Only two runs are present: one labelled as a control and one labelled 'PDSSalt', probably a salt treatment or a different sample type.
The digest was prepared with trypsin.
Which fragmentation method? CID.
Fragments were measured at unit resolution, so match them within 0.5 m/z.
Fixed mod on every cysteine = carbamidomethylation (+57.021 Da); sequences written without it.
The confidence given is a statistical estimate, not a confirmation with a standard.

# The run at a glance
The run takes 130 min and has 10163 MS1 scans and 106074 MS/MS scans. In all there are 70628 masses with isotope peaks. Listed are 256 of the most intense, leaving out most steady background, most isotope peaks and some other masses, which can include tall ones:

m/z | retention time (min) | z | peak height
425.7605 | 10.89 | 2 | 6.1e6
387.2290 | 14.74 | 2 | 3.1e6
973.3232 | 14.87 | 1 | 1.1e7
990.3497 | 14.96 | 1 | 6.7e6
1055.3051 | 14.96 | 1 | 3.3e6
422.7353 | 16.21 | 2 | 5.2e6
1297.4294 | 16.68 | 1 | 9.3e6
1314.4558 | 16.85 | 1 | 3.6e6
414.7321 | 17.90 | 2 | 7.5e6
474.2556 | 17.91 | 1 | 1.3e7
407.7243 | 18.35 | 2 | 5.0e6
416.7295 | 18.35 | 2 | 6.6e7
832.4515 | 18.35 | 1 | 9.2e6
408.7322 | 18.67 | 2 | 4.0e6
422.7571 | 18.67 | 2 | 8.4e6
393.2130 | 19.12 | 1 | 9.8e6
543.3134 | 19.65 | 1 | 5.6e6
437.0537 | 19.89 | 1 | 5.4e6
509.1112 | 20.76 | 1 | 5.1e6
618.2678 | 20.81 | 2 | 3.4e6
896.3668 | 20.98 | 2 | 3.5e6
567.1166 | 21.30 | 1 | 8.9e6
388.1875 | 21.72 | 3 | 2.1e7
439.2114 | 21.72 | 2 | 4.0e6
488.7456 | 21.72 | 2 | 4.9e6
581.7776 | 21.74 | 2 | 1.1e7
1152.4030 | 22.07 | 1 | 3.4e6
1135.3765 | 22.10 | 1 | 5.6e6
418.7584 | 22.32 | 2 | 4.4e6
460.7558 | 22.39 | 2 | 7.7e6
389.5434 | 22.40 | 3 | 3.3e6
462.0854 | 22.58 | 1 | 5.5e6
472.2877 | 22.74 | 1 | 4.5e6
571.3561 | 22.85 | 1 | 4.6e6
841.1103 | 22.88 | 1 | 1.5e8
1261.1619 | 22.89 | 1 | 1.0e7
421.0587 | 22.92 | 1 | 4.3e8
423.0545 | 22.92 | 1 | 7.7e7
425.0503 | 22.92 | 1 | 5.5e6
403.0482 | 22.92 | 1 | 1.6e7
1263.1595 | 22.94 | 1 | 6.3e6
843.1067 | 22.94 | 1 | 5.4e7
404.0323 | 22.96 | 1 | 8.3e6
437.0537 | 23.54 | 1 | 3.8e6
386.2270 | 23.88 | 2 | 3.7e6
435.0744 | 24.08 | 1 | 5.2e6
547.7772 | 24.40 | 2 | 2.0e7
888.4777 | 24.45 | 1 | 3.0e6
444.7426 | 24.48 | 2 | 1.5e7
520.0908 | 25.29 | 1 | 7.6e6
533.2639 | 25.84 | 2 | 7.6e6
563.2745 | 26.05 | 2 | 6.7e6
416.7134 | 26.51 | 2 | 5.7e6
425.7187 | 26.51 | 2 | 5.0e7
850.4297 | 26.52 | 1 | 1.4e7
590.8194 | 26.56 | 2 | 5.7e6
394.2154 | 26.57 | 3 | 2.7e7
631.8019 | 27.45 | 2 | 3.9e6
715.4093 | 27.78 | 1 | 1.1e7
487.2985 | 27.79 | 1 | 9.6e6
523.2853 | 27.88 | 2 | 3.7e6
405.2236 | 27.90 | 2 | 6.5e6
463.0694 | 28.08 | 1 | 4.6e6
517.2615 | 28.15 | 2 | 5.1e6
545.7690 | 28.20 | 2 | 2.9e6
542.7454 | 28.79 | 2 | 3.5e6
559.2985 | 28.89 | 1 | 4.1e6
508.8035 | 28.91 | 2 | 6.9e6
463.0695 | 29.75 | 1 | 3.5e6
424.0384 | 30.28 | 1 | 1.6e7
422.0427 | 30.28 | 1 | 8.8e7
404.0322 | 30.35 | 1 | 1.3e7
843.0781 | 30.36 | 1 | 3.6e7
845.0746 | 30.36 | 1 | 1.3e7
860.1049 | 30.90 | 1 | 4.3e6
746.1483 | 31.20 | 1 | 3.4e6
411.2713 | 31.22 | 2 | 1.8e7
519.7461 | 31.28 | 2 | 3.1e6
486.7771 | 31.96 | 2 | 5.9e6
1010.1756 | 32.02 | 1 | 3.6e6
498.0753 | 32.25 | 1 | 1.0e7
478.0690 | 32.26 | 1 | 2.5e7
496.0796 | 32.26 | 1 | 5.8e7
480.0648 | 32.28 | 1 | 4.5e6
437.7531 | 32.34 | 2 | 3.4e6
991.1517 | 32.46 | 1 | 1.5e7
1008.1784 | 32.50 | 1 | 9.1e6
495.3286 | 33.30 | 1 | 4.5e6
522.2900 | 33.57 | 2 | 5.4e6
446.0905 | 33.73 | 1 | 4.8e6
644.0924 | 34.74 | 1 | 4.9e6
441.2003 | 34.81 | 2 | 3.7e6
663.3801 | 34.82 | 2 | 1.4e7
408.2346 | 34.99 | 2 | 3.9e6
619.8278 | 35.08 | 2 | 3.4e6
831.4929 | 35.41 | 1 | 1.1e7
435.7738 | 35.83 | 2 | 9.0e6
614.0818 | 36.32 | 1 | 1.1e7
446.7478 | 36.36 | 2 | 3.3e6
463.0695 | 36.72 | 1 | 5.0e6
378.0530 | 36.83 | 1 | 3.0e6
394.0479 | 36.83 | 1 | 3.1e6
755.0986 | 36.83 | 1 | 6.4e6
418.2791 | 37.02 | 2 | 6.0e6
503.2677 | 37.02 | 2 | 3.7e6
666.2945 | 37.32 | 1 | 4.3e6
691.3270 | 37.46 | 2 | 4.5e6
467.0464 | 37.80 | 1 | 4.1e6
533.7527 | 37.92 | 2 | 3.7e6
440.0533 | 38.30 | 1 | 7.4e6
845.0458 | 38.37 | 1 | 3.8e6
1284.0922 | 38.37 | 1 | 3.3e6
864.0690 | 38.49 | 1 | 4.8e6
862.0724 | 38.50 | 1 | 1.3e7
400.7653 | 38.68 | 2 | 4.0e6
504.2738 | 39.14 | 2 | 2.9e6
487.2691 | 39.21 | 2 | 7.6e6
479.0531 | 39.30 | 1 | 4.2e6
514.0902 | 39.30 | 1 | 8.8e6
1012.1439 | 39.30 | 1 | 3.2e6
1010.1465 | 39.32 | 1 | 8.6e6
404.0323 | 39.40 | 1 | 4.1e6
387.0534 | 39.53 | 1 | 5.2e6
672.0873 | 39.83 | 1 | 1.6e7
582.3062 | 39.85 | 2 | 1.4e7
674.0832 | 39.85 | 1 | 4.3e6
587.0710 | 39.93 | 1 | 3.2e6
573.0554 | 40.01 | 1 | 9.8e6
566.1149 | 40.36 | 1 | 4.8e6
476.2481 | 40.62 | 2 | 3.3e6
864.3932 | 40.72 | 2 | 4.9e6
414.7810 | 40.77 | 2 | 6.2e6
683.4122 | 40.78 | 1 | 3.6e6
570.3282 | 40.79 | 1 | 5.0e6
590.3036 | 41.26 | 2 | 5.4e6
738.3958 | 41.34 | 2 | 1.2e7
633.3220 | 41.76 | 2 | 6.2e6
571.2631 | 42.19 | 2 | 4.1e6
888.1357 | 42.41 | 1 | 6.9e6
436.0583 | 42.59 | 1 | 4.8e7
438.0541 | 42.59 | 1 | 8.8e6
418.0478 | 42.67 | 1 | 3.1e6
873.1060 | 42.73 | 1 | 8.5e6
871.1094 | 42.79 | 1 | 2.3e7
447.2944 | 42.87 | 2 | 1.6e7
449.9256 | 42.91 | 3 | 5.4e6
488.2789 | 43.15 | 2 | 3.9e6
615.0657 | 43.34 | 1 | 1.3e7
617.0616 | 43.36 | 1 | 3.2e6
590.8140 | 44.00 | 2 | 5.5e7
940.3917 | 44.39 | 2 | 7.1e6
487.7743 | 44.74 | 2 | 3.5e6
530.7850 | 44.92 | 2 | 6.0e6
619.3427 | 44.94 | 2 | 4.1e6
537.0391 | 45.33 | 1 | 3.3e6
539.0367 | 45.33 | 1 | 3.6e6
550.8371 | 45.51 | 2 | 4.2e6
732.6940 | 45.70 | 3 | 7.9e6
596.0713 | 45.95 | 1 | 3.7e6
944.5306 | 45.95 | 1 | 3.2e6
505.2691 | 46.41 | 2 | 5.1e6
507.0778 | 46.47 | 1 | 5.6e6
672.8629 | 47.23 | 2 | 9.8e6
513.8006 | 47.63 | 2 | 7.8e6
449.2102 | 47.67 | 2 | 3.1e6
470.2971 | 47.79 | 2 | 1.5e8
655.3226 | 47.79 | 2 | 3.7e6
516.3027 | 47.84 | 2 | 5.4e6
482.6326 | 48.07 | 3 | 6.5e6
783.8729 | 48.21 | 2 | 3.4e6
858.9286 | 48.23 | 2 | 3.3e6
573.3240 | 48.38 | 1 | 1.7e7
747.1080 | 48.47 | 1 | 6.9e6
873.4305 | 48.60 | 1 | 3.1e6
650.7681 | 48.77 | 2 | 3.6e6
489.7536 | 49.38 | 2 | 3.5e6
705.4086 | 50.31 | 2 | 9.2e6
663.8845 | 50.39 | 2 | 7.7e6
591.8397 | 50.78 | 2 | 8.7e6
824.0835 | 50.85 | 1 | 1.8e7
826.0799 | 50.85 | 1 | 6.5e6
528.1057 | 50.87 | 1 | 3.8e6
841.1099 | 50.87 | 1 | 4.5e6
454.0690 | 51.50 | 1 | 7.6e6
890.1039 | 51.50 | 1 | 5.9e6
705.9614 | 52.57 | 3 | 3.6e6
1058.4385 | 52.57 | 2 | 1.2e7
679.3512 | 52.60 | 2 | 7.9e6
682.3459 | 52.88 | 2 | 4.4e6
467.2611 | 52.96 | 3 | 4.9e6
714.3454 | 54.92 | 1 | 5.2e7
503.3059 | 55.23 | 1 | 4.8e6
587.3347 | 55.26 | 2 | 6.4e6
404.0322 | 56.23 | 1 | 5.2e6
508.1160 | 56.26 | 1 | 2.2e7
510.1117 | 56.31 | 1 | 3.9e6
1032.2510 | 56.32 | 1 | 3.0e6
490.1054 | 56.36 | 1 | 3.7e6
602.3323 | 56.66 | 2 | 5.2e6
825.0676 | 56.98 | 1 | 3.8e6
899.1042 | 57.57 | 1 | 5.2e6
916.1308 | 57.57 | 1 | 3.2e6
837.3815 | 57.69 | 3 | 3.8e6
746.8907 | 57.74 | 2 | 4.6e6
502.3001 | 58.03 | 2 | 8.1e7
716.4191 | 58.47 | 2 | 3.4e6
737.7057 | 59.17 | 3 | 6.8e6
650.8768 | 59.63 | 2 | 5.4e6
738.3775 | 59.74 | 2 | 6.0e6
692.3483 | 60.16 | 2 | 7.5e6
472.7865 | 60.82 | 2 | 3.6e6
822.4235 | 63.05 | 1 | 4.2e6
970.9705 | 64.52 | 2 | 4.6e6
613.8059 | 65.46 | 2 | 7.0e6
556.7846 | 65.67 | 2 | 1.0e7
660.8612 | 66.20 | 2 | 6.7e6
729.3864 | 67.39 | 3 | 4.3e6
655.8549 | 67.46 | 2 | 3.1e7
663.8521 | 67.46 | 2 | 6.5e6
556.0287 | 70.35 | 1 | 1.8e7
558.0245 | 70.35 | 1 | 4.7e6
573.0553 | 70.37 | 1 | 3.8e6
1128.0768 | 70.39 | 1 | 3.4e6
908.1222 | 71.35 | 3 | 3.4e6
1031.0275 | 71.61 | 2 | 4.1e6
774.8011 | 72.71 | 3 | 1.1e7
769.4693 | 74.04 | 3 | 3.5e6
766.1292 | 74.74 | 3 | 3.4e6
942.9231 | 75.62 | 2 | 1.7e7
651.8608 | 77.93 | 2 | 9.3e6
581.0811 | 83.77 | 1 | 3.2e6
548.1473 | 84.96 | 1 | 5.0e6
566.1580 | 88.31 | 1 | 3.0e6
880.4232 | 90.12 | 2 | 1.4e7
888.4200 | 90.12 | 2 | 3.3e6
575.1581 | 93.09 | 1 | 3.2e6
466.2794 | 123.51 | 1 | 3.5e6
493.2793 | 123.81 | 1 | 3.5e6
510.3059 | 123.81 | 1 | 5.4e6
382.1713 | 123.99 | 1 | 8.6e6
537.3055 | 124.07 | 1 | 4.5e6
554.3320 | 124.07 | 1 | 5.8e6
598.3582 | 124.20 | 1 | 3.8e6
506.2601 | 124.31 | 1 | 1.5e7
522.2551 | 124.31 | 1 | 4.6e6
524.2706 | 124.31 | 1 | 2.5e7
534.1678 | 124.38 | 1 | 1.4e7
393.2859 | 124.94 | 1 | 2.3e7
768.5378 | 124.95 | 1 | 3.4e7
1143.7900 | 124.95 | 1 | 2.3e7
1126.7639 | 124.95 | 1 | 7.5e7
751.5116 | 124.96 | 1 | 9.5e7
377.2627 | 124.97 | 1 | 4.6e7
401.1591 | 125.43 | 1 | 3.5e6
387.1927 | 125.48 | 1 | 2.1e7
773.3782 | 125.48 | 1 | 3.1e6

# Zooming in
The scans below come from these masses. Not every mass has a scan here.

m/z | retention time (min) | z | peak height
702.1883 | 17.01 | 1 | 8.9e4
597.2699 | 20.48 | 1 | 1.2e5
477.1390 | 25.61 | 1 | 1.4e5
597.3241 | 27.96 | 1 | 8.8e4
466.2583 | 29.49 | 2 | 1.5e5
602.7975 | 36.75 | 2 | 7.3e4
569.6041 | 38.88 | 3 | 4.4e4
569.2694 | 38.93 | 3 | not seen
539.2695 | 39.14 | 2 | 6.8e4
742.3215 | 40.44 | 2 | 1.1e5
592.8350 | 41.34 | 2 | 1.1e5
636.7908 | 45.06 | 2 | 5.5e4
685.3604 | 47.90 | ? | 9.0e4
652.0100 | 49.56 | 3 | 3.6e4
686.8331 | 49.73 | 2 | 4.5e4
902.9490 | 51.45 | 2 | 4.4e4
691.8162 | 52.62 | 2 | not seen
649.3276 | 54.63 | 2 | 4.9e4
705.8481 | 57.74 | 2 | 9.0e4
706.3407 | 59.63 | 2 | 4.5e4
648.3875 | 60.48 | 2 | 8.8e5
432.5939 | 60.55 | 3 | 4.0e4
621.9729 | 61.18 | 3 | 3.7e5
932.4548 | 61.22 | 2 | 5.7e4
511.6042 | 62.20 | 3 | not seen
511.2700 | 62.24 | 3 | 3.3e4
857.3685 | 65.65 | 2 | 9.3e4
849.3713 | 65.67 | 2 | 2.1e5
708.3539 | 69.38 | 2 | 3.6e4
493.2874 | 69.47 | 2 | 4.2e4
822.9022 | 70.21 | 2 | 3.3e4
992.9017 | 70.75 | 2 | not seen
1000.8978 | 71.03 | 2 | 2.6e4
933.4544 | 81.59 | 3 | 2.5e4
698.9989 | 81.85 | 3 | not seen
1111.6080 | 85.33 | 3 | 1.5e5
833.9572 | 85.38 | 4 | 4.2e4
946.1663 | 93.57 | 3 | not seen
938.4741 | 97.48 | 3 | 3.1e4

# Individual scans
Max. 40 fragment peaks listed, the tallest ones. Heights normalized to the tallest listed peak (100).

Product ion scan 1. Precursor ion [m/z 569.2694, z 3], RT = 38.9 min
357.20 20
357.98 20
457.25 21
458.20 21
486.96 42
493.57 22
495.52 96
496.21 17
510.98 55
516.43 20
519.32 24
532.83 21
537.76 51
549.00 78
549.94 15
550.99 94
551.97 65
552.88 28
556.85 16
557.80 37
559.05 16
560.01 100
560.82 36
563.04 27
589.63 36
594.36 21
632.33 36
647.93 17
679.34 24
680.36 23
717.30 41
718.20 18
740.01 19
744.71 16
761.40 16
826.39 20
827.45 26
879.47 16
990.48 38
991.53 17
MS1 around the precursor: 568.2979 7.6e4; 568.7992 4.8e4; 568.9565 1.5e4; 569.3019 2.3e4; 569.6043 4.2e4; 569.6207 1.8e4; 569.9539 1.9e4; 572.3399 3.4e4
Top candidate: KSDAEDAPMEIDVSAK
Confidence: very likely, 90%
Interpreted peaks: y9^2 (495.52); y5 (519.32); b10^2 (537.76); b11^2 (594.36); y6 (632.33); b7 (717.30); b7 isotope (718.20); b14^2 (744.71); y7 (761.40)

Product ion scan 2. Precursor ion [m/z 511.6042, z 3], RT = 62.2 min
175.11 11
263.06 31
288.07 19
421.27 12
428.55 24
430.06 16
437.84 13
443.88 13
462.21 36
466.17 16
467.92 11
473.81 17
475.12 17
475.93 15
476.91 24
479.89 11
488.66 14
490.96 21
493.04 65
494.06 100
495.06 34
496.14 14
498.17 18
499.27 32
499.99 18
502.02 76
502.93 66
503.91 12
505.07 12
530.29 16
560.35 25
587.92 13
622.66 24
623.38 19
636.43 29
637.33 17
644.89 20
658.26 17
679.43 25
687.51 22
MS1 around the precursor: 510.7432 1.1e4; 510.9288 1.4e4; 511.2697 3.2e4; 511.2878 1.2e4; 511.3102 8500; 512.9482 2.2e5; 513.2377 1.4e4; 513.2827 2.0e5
Top candidate: SATGTVEEVQELIR isolated at M+1
Confidence: very likely, 90%
Interpreted peaks: y1 (175.11); y2 (288.07); b9^2 (437.84); y7^2 (443.88); b10-H2O^2 (493.04); b6-H2O or y8-H2O^2 (499.27); b10^2 (502.02); y4 (530.29); y5 (658.26); b13^2 (679.43); y12^2 (687.51)

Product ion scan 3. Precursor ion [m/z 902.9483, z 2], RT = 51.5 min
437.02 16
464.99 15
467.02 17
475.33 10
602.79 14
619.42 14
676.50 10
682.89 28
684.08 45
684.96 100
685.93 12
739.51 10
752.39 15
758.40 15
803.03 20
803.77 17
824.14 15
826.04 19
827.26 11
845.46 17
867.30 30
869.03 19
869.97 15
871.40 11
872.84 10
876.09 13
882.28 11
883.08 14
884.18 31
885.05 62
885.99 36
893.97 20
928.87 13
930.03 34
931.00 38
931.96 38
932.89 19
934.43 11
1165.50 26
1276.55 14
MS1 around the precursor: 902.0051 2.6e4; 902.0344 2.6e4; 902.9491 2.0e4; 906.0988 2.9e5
Top candidate: ILDGLQSGSDSLGSDNVK
Confidence: toss-up, 60%
Interpreted peaks: y4 (475.33); y6 (619.42); b9 (871.40); prec-H2O^2 (893.97); y9 (934.43); y12 (1165.50); y13-NH3 (1276.55)

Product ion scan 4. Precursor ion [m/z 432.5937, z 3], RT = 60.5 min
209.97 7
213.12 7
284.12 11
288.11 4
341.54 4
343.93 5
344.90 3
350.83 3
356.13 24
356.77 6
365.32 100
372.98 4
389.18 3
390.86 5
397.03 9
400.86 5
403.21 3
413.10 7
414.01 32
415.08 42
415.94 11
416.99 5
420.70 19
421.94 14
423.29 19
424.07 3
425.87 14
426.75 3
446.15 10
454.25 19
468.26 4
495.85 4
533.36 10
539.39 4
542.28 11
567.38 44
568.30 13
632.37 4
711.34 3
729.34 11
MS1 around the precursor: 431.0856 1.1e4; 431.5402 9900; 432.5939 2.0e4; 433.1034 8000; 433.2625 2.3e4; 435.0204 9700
Top candidate: LVAGLIPDAGTIR
Confidence: near certain, 99%
Interpreted peaks: b2 (213.12); b3 (284.12); y2 (288.11); y7-H2O^2 (356.13); y7^2 (365.32); y3 (389.18); b9^2 (425.87); y4 (446.15); b5 or b10^2 (454.25); y11-H2O^2 (533.36); y11^2 (542.28); b6 (567.38); b6 isotope (568.30); y6 (632.37); y7-H2O (711.34); y7 (729.34)

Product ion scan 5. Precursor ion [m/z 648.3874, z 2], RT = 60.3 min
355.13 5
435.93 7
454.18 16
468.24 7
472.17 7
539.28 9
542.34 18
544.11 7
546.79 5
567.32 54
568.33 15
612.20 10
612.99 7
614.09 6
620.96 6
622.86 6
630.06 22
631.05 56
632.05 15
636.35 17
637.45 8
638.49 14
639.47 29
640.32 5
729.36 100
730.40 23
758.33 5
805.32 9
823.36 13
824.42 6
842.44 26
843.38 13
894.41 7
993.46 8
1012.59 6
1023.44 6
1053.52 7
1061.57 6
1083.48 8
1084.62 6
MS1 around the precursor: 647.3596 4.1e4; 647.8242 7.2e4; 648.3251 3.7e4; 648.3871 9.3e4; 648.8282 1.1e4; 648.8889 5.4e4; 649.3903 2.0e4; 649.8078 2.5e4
The same neutral mass as scan 4, in a different charge state and at about the same time. The peaks in common include scan 4's b6, y7 and y11^2.
Top candidate: LVAGLIPDAGTIR
Confidence: very likely, 90%
Interpreted peaks: b5 (454.18); a6 (539.28); y11^2 (542.34); b6 (567.32); b6 isotope (568.33); a7 (636.35); prec-H2O^2 (639.47); y7 (729.36); y7 isotope (730.40); y8 (842.44); y8 isotope (843.38); y10 (1012.59); y11 (1083.48); y11 isotope (1084.62)

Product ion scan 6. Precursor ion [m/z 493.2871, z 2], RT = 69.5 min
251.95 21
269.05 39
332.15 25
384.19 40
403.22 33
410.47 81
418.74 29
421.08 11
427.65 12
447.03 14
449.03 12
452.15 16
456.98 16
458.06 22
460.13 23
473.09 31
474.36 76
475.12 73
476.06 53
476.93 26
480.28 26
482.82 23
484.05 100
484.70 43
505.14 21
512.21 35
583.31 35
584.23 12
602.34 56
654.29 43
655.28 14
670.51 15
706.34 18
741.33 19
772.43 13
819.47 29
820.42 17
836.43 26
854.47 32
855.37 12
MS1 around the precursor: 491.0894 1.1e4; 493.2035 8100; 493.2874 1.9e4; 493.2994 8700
Top candidate: AAAGLGAAASLL
Confidence: near certain, 99%
Interpreted peaks: y3 (332.15); b5 (384.19); y4 (403.22); y5 (474.36); prec-H2O^2 (484.05); b7 (512.21); b8 (583.31); b8 isotope (584.23); y7 (602.34); b9 (654.29); b9 isotope (655.28); b10 (741.33); y9 (772.43); b11-H2O (836.43); b11 (854.47); b11 isotope (855.37)

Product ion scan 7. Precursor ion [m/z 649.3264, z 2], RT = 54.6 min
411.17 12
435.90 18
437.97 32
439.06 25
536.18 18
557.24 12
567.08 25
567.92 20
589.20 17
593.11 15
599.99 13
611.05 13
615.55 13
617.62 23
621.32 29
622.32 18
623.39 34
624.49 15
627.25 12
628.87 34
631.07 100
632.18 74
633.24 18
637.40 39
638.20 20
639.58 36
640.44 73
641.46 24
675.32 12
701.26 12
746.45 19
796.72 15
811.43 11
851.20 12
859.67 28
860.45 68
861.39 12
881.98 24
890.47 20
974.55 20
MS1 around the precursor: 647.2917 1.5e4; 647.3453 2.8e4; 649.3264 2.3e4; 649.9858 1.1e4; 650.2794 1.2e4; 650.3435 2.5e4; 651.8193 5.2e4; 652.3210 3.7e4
Top candidate: YCDIASLGSLAK
Confidence: very likely, 90%
Interpreted peaks: a3 (411.17); b5 (623.39); b5 isotope (624.49); prec-H2O^2 (640.44); y7 (675.32); y8 (746.45); y9 (859.67); y10 (974.55)

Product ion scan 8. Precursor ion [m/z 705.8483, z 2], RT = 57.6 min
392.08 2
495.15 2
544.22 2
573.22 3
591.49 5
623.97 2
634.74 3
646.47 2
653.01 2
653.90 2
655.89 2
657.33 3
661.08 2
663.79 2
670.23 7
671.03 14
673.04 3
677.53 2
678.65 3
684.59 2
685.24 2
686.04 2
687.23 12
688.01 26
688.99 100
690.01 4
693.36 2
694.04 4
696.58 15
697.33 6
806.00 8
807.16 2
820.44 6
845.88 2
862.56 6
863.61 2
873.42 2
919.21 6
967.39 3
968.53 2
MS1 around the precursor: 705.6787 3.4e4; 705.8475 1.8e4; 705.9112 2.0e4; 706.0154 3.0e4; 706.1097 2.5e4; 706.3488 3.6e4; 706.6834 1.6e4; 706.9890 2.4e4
Top candidate: DINTFYLENGPK
Confidence: very likely, 90%
Interpreted peaks: b5-H2O (573.22); y6 (657.33); prec-H2O^2 (696.58); y7 (820.44); y8 (967.39); y8 isotope (968.53)

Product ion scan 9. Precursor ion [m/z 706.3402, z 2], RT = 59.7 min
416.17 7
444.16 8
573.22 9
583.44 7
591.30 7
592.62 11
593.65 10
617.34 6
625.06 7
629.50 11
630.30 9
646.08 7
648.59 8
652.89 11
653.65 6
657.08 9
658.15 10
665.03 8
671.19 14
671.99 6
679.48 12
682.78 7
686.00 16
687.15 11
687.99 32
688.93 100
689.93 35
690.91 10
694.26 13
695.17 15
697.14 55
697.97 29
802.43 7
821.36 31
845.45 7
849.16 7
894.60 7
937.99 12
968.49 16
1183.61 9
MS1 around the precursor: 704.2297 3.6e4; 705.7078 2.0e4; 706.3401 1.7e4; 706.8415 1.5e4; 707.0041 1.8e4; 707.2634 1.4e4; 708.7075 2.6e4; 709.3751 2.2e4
Top candidate: DINTFYLEN(deam)GPK
Confidence: very likely, 95%
Interpreted peaks: b4 (444.16); b5-H2O (573.22); y10-H2O^2 (583.44); b5 (591.30); y10^2 (592.62); y6 (658.15); prec-H2O^2 (697.14); y7 (821.36); y8 (968.49); y10 (1183.61)

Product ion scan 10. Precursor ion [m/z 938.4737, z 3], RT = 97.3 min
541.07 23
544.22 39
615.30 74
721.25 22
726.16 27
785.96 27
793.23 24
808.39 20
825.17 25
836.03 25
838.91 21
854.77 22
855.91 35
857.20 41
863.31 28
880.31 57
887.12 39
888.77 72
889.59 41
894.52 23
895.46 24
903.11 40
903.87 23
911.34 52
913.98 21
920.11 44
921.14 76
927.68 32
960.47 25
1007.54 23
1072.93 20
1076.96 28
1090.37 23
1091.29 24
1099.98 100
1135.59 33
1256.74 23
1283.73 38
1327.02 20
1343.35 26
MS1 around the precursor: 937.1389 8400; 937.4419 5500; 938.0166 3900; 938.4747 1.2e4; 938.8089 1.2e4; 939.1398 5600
Top candidate: IADYFDVIAGTSTGALVTSMLAAPGENK isolated at M+1
Confidence: toss-up, 60%
Interpreted peaks: y5 (544.22); y6 (615.30); b17-H2O^2 (838.91); y19^2 (903.11); b20^2 (1007.54); b22^2 (1099.98)

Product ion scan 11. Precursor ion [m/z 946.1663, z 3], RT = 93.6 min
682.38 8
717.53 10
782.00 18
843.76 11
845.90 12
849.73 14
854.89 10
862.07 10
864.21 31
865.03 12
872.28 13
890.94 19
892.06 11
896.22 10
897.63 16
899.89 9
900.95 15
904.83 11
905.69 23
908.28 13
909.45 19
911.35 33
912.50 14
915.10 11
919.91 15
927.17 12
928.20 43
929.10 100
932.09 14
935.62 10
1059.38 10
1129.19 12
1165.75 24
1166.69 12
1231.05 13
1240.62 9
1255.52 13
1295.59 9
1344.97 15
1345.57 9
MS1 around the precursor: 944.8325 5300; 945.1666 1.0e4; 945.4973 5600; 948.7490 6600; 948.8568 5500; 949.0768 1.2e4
Top candidate: none found

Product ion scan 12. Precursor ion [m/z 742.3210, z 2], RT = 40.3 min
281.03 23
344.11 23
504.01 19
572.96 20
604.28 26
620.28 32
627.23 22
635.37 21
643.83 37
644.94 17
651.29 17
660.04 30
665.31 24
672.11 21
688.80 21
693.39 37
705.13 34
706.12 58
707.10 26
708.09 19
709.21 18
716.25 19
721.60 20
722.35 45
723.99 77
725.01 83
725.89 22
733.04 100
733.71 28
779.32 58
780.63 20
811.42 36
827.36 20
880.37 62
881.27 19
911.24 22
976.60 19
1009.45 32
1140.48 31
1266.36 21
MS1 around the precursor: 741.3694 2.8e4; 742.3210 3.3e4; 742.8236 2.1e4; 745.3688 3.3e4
Top candidate: DEVMETGGGGDFAAK
Confidence: near certain, 99%
Interpreted peaks: b3 (344.11); b5 (604.28); y13^2 (620.28); y7 (665.31); b6 (705.13); y8 (722.35); prec-H2O^2 (733.04); y9 (779.32); y10 (880.37); y10 isotope (881.27); y11 (1009.45); y12 (1140.48); b13 (1266.36)

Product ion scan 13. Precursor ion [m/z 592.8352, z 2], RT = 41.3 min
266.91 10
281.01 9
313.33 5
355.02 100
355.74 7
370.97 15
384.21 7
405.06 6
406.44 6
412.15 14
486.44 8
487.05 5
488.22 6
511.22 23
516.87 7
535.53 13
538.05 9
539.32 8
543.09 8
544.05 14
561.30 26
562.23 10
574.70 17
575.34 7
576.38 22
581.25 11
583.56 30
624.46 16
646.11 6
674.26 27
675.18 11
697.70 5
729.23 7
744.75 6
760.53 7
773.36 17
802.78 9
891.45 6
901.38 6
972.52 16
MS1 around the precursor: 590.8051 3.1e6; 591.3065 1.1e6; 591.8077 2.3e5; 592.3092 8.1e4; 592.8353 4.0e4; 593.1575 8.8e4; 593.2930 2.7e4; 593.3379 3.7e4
Top candidate: LVAGAVLPDSSR
Confidence: very likely, 90%
Interpreted peaks: a4 (313.33); a5 (384.21); b5 (412.15); y10^2 (487.05); b6 (511.22); y5 (561.30); y5 isotope (562.23); prec-H2O^2 (583.56); b7 (624.46); y6 (674.26); y6 isotope (675.18); y7 (773.36); y9 (901.38); y10 (972.52)

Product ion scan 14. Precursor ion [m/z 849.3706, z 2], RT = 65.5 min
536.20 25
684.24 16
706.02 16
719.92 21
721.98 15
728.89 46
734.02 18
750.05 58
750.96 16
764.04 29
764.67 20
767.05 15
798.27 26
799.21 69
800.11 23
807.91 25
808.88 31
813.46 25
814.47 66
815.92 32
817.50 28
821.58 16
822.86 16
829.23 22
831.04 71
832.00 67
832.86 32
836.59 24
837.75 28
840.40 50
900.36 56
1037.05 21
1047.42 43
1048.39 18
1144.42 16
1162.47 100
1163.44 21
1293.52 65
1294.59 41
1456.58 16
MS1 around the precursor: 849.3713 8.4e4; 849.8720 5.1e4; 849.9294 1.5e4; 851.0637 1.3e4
Top candidate: GIAYMDFTDESSFSK
Confidence: near certain, 99%
Interpreted peaks: b5 (536.20); y6 (684.24); y12-H2O^2 (719.92); y12^2 (728.89); b7 (798.27); y7 (799.21); y7 isotope (800.11); prec-H2O^2 (840.40); y8 (900.36); y9 (1047.42); y9 isotope (1048.39); y10-H2O (1144.42); y10 (1162.47); y10 isotope (1163.44); y11 (1293.52); y11 isotope (1294.59); y12 (1456.58)

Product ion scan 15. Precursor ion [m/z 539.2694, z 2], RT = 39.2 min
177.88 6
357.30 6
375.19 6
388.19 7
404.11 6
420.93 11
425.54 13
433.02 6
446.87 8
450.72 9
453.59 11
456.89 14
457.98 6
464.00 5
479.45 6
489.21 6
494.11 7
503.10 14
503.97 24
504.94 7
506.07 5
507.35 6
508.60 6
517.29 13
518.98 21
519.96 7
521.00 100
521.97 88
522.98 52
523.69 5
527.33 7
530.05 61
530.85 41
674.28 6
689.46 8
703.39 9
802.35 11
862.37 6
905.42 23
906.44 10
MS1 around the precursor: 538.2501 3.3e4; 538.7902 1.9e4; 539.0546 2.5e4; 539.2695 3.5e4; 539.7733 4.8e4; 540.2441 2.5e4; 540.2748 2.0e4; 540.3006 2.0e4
Top candidate: TASDWITQR
Confidence: near certain, 98%
Interpreted peaks: b4-H2O (357.30); b4 (375.19); y3 (404.11); y7^2 (453.59); y4 (517.29); prec-H2O^2 (530.05); b6 (674.28); y5 (703.39); y7 (905.42); y7 isotope (906.44)

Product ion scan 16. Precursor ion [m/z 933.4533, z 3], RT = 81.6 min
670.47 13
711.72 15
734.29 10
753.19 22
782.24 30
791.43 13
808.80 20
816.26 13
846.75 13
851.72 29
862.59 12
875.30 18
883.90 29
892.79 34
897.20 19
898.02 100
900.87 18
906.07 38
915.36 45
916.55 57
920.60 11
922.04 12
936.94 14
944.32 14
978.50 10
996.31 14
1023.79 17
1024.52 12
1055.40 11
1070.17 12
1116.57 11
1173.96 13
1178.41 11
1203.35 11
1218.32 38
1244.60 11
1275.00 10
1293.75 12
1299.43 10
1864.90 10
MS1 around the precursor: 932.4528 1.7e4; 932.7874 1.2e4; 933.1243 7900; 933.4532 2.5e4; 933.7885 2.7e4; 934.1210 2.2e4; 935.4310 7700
Top candidate: ELAQLLQAQNALESAYSQSDAGEFSK
Confidence: toss-up, 60%
Interpreted peaks: b13^2 (711.72); y7 or y14^2 (753.19); b15-H2O^2 (782.24); b9-NH3 (978.50); b19^2 (1023.79); y10 (1055.40); b21^2 (1116.57); y11 (1218.32); b12 (1293.75)

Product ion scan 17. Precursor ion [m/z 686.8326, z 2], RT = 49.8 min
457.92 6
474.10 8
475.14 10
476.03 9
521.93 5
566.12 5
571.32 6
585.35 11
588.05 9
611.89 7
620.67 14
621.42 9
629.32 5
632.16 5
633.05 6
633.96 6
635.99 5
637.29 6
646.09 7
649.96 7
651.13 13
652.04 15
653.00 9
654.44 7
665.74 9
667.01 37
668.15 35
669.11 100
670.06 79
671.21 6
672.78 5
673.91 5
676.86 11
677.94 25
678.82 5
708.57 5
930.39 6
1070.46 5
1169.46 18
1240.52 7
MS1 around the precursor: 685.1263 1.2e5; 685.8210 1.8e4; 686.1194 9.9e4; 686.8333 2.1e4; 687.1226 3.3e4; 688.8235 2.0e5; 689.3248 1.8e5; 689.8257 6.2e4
Top candidate: ITIDPDDQTAVAN
Confidence: very likely, 85%
Interpreted peaks: y5 (475.14); b6-H2O (637.29); prec-H2O^2 (677.94); y9 (930.39); b10 (1070.46); b11 (1169.46); b12 (1240.52)

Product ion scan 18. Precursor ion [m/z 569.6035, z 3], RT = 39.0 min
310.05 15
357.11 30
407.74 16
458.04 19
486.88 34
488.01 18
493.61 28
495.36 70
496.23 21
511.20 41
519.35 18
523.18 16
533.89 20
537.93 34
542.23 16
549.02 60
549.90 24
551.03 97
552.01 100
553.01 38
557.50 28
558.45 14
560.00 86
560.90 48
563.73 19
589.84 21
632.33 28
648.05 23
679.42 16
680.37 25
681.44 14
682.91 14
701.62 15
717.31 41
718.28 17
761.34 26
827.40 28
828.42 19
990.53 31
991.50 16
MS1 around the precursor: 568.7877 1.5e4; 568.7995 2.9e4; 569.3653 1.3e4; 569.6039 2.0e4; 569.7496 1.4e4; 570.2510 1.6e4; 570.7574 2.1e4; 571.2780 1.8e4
Top candidate: KSDAEDAPMEIDVSAK isolated at M+1
Confidence: very likely, 90%
Interpreted peaks: b8^2 (407.74); y9^2 (495.36); y5 (519.35); b10^2 (537.93); y6 (632.33); y13-H2O^2 (679.42); b13^2 (701.62); b7 (717.31); b7 isotope (718.28); y7 (761.34)

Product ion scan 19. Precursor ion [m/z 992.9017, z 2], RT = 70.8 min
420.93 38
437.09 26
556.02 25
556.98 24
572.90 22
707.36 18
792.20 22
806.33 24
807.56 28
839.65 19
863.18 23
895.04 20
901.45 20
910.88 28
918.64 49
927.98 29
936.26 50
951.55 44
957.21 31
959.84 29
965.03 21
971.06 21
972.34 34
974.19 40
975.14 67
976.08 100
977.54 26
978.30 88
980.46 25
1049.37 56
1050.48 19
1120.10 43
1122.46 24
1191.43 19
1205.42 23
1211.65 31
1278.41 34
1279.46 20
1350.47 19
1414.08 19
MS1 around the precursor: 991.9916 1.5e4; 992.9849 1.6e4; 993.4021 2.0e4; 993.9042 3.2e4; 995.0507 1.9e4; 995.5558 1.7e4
Top candidate: FDELMASAAADAEEGEEEA
Confidence: very likely, 90%
Interpreted peaks: b6 (707.36); y7 (792.20); y8 (863.18); b9 (936.26); y9 (978.30); y10 (1049.37); y10 isotope (1050.48); b11 (1122.46); y12 (1191.43); y13 (1278.41); y13 isotope (1279.46)

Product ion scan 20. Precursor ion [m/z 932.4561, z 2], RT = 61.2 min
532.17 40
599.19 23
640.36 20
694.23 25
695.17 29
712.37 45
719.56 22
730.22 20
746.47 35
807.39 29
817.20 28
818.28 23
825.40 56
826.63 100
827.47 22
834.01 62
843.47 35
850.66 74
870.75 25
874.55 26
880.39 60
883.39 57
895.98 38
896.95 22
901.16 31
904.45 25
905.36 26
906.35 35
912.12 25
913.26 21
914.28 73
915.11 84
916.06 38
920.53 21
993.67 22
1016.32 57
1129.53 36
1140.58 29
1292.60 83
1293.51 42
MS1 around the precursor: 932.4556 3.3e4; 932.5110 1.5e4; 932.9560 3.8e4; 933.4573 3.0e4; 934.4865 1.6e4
Top candidate: MVNNIYLNFDALHGDK
Confidence: very likely, 90%
Interpreted peaks: y6 (640.36); y9 (1016.32); y10 (1129.53); y11 (1292.60); y11 isotope (1293.51)

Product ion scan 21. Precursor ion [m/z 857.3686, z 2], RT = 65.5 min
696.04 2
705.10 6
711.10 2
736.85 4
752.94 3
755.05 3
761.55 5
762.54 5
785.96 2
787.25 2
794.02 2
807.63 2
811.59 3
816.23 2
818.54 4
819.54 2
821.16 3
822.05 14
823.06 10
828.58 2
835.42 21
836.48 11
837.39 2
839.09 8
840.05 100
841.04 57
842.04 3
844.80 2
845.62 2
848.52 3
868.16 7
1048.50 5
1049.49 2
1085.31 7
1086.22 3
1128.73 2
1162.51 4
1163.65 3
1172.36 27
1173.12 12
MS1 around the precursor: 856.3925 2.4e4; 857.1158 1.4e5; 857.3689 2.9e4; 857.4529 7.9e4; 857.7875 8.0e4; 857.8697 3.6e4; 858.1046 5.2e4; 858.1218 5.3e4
Top candidate: GIAYM(ox)DFTDESSFSK
Confidence: toss-up, 60%
Interpreted peaks: y10 (1162.51); y10 isotope (1163.65)

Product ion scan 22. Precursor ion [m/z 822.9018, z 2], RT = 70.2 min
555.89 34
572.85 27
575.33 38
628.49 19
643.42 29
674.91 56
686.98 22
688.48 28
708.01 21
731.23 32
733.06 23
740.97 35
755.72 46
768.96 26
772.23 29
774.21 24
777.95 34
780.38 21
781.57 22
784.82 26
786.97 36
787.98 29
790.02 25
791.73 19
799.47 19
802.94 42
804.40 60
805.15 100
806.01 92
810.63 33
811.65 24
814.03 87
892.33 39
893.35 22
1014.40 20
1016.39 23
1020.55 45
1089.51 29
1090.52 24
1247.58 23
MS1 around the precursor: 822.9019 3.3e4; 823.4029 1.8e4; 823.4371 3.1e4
Top candidate: GPNENLQGFLDAVDR
Confidence: very likely, 90%
Interpreted peaks: y5 (575.33); y6 (688.48); b8 (810.63); prec-H2O^2 (814.03); y8 (892.33); y8 isotope (893.35); y9 (1020.55); y11 (1247.58)

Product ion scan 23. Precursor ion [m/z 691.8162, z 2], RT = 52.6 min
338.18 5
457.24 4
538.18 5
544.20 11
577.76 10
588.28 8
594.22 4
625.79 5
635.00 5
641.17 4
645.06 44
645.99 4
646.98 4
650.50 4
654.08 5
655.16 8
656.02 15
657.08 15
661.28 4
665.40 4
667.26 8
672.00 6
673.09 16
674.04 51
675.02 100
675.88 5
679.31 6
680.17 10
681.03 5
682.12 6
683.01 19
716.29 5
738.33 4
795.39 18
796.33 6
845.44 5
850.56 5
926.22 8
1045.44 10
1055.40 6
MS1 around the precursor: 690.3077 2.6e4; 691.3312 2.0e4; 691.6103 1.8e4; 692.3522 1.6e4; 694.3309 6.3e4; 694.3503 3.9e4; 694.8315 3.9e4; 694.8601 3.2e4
Top candidate: DIVEMGAEEAYR
Confidence: near certain, 99%
Interpreted peaks: y2 (338.18); b4 (457.24); y4 (538.18); y10^2 (577.76); b5 (588.28); b6 (645.06); b6 isotope (645.99); y5 (667.26); prec-H2O^2 (683.01); b7 (716.29); y6 (738.33); y7 (795.39); y7 isotope (796.33); b8 (845.44); y8 (926.22); b10 (1045.44); y9 (1055.40)

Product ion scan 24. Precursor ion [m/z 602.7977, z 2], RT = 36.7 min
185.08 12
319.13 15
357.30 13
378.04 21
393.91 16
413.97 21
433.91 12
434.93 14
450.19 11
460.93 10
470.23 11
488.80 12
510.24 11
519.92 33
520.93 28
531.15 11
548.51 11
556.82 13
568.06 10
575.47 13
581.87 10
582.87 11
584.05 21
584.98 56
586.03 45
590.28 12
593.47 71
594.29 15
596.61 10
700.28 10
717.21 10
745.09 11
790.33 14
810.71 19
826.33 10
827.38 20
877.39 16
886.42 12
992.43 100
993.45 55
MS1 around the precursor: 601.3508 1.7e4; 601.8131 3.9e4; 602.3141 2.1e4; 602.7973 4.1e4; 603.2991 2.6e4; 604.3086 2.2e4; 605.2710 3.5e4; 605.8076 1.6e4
Top candidate: IVDCGELVDGK
Confidence: near certain, 99%
Interpreted peaks: a2 (185.08); y3 (319.13); b4-H2O (470.23); y5 (531.15); prec-H2O^2 (593.47); y7-NH3 (700.28); y7 (717.21); y8 (877.39); b8 (886.42); y9 (992.43); y9 isotope (993.45)

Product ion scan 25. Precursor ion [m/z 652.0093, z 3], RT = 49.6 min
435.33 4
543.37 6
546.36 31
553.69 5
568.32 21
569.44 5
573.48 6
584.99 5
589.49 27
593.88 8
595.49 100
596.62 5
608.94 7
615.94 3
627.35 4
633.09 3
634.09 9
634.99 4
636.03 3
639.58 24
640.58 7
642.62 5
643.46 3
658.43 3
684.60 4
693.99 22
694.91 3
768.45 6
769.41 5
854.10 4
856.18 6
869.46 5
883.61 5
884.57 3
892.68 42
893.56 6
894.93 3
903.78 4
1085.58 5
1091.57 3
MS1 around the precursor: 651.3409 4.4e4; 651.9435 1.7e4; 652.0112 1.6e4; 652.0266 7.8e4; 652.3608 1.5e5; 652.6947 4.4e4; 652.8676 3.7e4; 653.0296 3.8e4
Top candidate: no reliable match

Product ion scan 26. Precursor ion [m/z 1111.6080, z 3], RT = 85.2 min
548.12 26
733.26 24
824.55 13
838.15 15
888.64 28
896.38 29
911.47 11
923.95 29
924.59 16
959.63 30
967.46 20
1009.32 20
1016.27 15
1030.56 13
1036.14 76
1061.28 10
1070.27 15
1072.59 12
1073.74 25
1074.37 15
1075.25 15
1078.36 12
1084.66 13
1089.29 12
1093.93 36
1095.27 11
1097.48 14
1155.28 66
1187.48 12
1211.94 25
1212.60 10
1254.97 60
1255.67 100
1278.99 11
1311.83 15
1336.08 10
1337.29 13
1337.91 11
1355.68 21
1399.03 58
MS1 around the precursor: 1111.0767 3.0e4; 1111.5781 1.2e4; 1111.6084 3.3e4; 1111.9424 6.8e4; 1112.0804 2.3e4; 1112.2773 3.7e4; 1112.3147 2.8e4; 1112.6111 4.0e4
Top candidate: LNPLVSSLSLYDIAATPGVAADVSHINSPALVK
Confidence: very likely, 90%
Interpreted peaks: b8 (824.55); y17^2 (838.15); y18^2 (888.64); b9 (911.47); y19^2 (923.95); y20^2 (959.63); y21^2 (1016.27); y31^3 (1036.14); y22^2 (1073.74); y23^2 (1155.28); b11 (1187.48); y24^2 (1211.94); y25^2 (1254.97); y26^2 (1311.83); y27^2 (1355.68); y28^2 (1399.03)

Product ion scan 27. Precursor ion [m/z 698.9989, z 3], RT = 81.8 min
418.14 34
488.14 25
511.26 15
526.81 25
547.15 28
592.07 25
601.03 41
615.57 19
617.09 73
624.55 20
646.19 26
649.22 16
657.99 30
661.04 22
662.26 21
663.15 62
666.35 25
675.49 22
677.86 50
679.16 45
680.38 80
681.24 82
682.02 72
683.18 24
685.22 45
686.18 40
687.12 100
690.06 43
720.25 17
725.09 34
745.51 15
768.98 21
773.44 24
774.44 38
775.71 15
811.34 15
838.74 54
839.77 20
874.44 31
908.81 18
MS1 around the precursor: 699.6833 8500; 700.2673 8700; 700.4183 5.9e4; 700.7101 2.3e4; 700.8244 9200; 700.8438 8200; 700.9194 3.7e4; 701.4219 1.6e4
Top candidate: ELCAQVSDAVFEVVEGDAR isolated at M+1
Confidence: very likely, 90%
Interpreted peaks: y4 (418.14); b9^2 (488.14); y9^2 (511.26); y5 (547.15); y6 (646.19); b12-H2O^2 (666.35); b12^2 (675.49); b13^2 (725.09); y7 (745.51); b14^2 (774.44); y15^2 (811.34); b15^2 (838.74); y8 (874.44)

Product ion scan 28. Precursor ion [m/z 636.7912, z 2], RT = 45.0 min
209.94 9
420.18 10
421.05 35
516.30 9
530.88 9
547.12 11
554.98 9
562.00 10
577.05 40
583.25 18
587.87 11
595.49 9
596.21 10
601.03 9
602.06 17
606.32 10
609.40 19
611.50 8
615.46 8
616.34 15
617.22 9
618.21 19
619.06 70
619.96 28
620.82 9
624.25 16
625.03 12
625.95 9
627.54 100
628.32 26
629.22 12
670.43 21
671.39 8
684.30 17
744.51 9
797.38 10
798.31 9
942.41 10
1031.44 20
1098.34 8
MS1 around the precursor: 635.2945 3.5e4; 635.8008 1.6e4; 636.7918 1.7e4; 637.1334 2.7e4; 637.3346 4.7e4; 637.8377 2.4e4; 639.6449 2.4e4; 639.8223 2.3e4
Top candidate: SSGDEITYSWK
Confidence: likely, 80%
Interpreted peaks: y3 (420.18); y4 (583.25); prec-H2O^2 (627.54); y5 (684.30); y6 (797.38); y9 (1098.34)

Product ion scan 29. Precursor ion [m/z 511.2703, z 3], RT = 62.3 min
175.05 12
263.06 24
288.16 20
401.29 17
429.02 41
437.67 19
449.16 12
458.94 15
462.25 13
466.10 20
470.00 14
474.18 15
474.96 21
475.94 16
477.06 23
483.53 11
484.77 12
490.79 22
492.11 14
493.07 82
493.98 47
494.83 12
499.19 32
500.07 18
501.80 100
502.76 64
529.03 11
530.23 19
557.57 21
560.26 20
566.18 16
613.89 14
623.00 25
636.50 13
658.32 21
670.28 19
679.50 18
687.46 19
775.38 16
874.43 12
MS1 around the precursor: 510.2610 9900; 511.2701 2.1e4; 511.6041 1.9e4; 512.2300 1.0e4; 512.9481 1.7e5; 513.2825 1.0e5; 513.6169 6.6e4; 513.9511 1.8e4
Top candidate: SATGTVEEVQELIR
Confidence: near certain, 99%
Interpreted peaks: y1 (175.05); y2 (288.16); y3 (401.29); b9^2 (437.67); b6-H2O or y8-H2O^2 (499.19); b10^2 (501.80); y4 (530.23); b11^2 (566.18); b12-H2O^2 (613.89); b12^2 (623.00); y5 (658.32); b13-H2O^2 (670.28); b13^2 (679.50); y12^2 (687.46); b8 (775.38); b9 (874.43)

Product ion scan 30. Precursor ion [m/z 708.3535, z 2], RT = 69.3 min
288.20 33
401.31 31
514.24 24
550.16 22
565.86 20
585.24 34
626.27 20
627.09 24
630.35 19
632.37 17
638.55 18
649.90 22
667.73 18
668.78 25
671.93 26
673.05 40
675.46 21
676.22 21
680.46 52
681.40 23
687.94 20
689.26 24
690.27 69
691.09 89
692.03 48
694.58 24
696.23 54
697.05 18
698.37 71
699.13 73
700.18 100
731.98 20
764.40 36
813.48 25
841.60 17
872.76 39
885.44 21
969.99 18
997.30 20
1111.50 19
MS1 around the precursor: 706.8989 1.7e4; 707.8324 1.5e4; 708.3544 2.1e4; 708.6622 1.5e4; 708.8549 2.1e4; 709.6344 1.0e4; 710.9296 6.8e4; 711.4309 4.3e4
Top candidate: EDEDNLDALLLR
Confidence: near certain, 99%
Interpreted peaks: y2 (288.20); y3 (401.31); y4 (514.24); y5 (585.24); prec-H2O^2 (699.13); y6 (700.18); y7 (813.48); b9-H2O (997.30); b10-NH3 (1111.50)

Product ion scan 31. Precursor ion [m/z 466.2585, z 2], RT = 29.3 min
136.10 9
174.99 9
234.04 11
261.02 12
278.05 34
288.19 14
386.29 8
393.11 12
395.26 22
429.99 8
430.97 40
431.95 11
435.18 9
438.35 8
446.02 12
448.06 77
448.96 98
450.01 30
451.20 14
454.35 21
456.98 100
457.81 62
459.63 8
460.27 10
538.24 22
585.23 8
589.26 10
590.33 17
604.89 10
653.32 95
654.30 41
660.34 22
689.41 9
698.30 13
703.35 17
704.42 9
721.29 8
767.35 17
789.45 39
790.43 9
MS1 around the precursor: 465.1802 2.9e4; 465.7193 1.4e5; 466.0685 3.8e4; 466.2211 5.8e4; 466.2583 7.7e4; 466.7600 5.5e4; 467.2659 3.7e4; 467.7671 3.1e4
Top candidate: AAEAELLSK
Confidence: near certain, 99%
Interpreted peaks: y2 (234.04); y7-H2O^2 (386.29); y7^2 (395.26); y8^2 (430.97); prec-H2O^2 (456.98); y4 (460.27); b6 (585.23); y5 (589.26); y6 (660.34); b7 (698.30); b8-H2O (767.35); y7 (789.45); y7 isotope (790.43)

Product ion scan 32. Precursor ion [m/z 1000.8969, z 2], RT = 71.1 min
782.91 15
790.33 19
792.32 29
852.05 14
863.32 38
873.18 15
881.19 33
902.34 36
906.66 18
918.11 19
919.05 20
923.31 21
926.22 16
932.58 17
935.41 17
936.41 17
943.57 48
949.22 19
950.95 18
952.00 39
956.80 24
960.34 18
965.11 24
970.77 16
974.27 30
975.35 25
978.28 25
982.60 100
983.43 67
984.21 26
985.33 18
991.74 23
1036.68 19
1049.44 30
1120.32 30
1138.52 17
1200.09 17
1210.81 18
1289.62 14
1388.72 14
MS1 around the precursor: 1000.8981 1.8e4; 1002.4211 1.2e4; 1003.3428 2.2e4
Relative to scan 19, this peptide measures about 15.99 Da heavier. Recurring here: scan 19's y8, y9 and y10. Shifted by that mass: that scan's b11 to 1138.52.
Top candidate: FDELM(ox)ASAAADAEEGEEEA
Confidence: very likely, 90%
Interpreted peaks: y7 or b7-H2O (792.32); y8 (863.32); b8 (881.19); y9 (978.28); prec-H2O^2 (991.74); y10 (1049.44); y11 (1120.32); b11 (1138.52)

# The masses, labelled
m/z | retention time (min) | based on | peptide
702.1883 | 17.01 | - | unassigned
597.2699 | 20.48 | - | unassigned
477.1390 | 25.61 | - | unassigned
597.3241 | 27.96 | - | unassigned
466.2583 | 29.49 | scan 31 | AAEAELLSK
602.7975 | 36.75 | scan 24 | IVDCGELVDGK
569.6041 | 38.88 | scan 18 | KSDAEDAPMEIDVSAK isolated at M+1
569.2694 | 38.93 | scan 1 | KSDAEDAPMEIDVSAK
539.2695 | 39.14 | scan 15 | TASDWITQR
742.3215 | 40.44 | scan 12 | DEVMETGGGGDFAAK
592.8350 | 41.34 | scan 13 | LVAGAVLPDSSR
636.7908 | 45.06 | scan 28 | SSGDEITYSWK (uncertain)
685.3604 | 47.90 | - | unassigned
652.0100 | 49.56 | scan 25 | unassigned
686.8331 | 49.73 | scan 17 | ITIDPDDQTAVAN
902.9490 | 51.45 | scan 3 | ILDGLQSGSDSLGSDNVK (uncertain)
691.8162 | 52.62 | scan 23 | DIVEMGAEEAYR
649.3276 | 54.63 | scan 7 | YCDIASLGSLAK
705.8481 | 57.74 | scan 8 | DINTFYLENGPK
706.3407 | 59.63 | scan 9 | DINTFYLEN(deam)GPK
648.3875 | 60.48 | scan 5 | LVAGLIPDAGTIR
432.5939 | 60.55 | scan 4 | LVAGLIPDAGTIR
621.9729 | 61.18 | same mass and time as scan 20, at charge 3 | MVNNIYLNFDALHGDK
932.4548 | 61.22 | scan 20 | MVNNIYLNFDALHGDK
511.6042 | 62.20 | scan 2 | SATGTVEEVQELIR isolated at M+1
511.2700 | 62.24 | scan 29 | SATGTVEEVQELIR
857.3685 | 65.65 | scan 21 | GIAYM(ox)DFTDESSFSK (uncertain)
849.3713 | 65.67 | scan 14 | GIAYMDFTDESSFSK
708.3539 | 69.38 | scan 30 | EDEDNLDALLLR
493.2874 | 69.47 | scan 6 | AAAGLGAAASLL
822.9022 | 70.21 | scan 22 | GPNENLQGFLDAVDR
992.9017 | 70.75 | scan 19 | FDELMASAAADAEEGEEEA
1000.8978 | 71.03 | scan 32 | FDELM(ox)ASAAADAEEGEEEA
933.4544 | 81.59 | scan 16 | ELAQLLQAQNALESAYSQSDAGEFSK (uncertain)
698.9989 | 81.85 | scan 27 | ELCAQVSDAVFEVVEGDAR isolated at M+1
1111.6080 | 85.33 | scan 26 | LNPLVSSLSLYDIAATPGVAADVSHINSPALVK
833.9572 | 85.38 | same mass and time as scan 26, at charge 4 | LNPLVSSLSLYDIAATPGVAADVSHINSPALVK
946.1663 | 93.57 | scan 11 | unassigned
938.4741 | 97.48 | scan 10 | IADYFDVIAGTSTGALVTSMLAAPGENK isolated at M+1 (uncertain)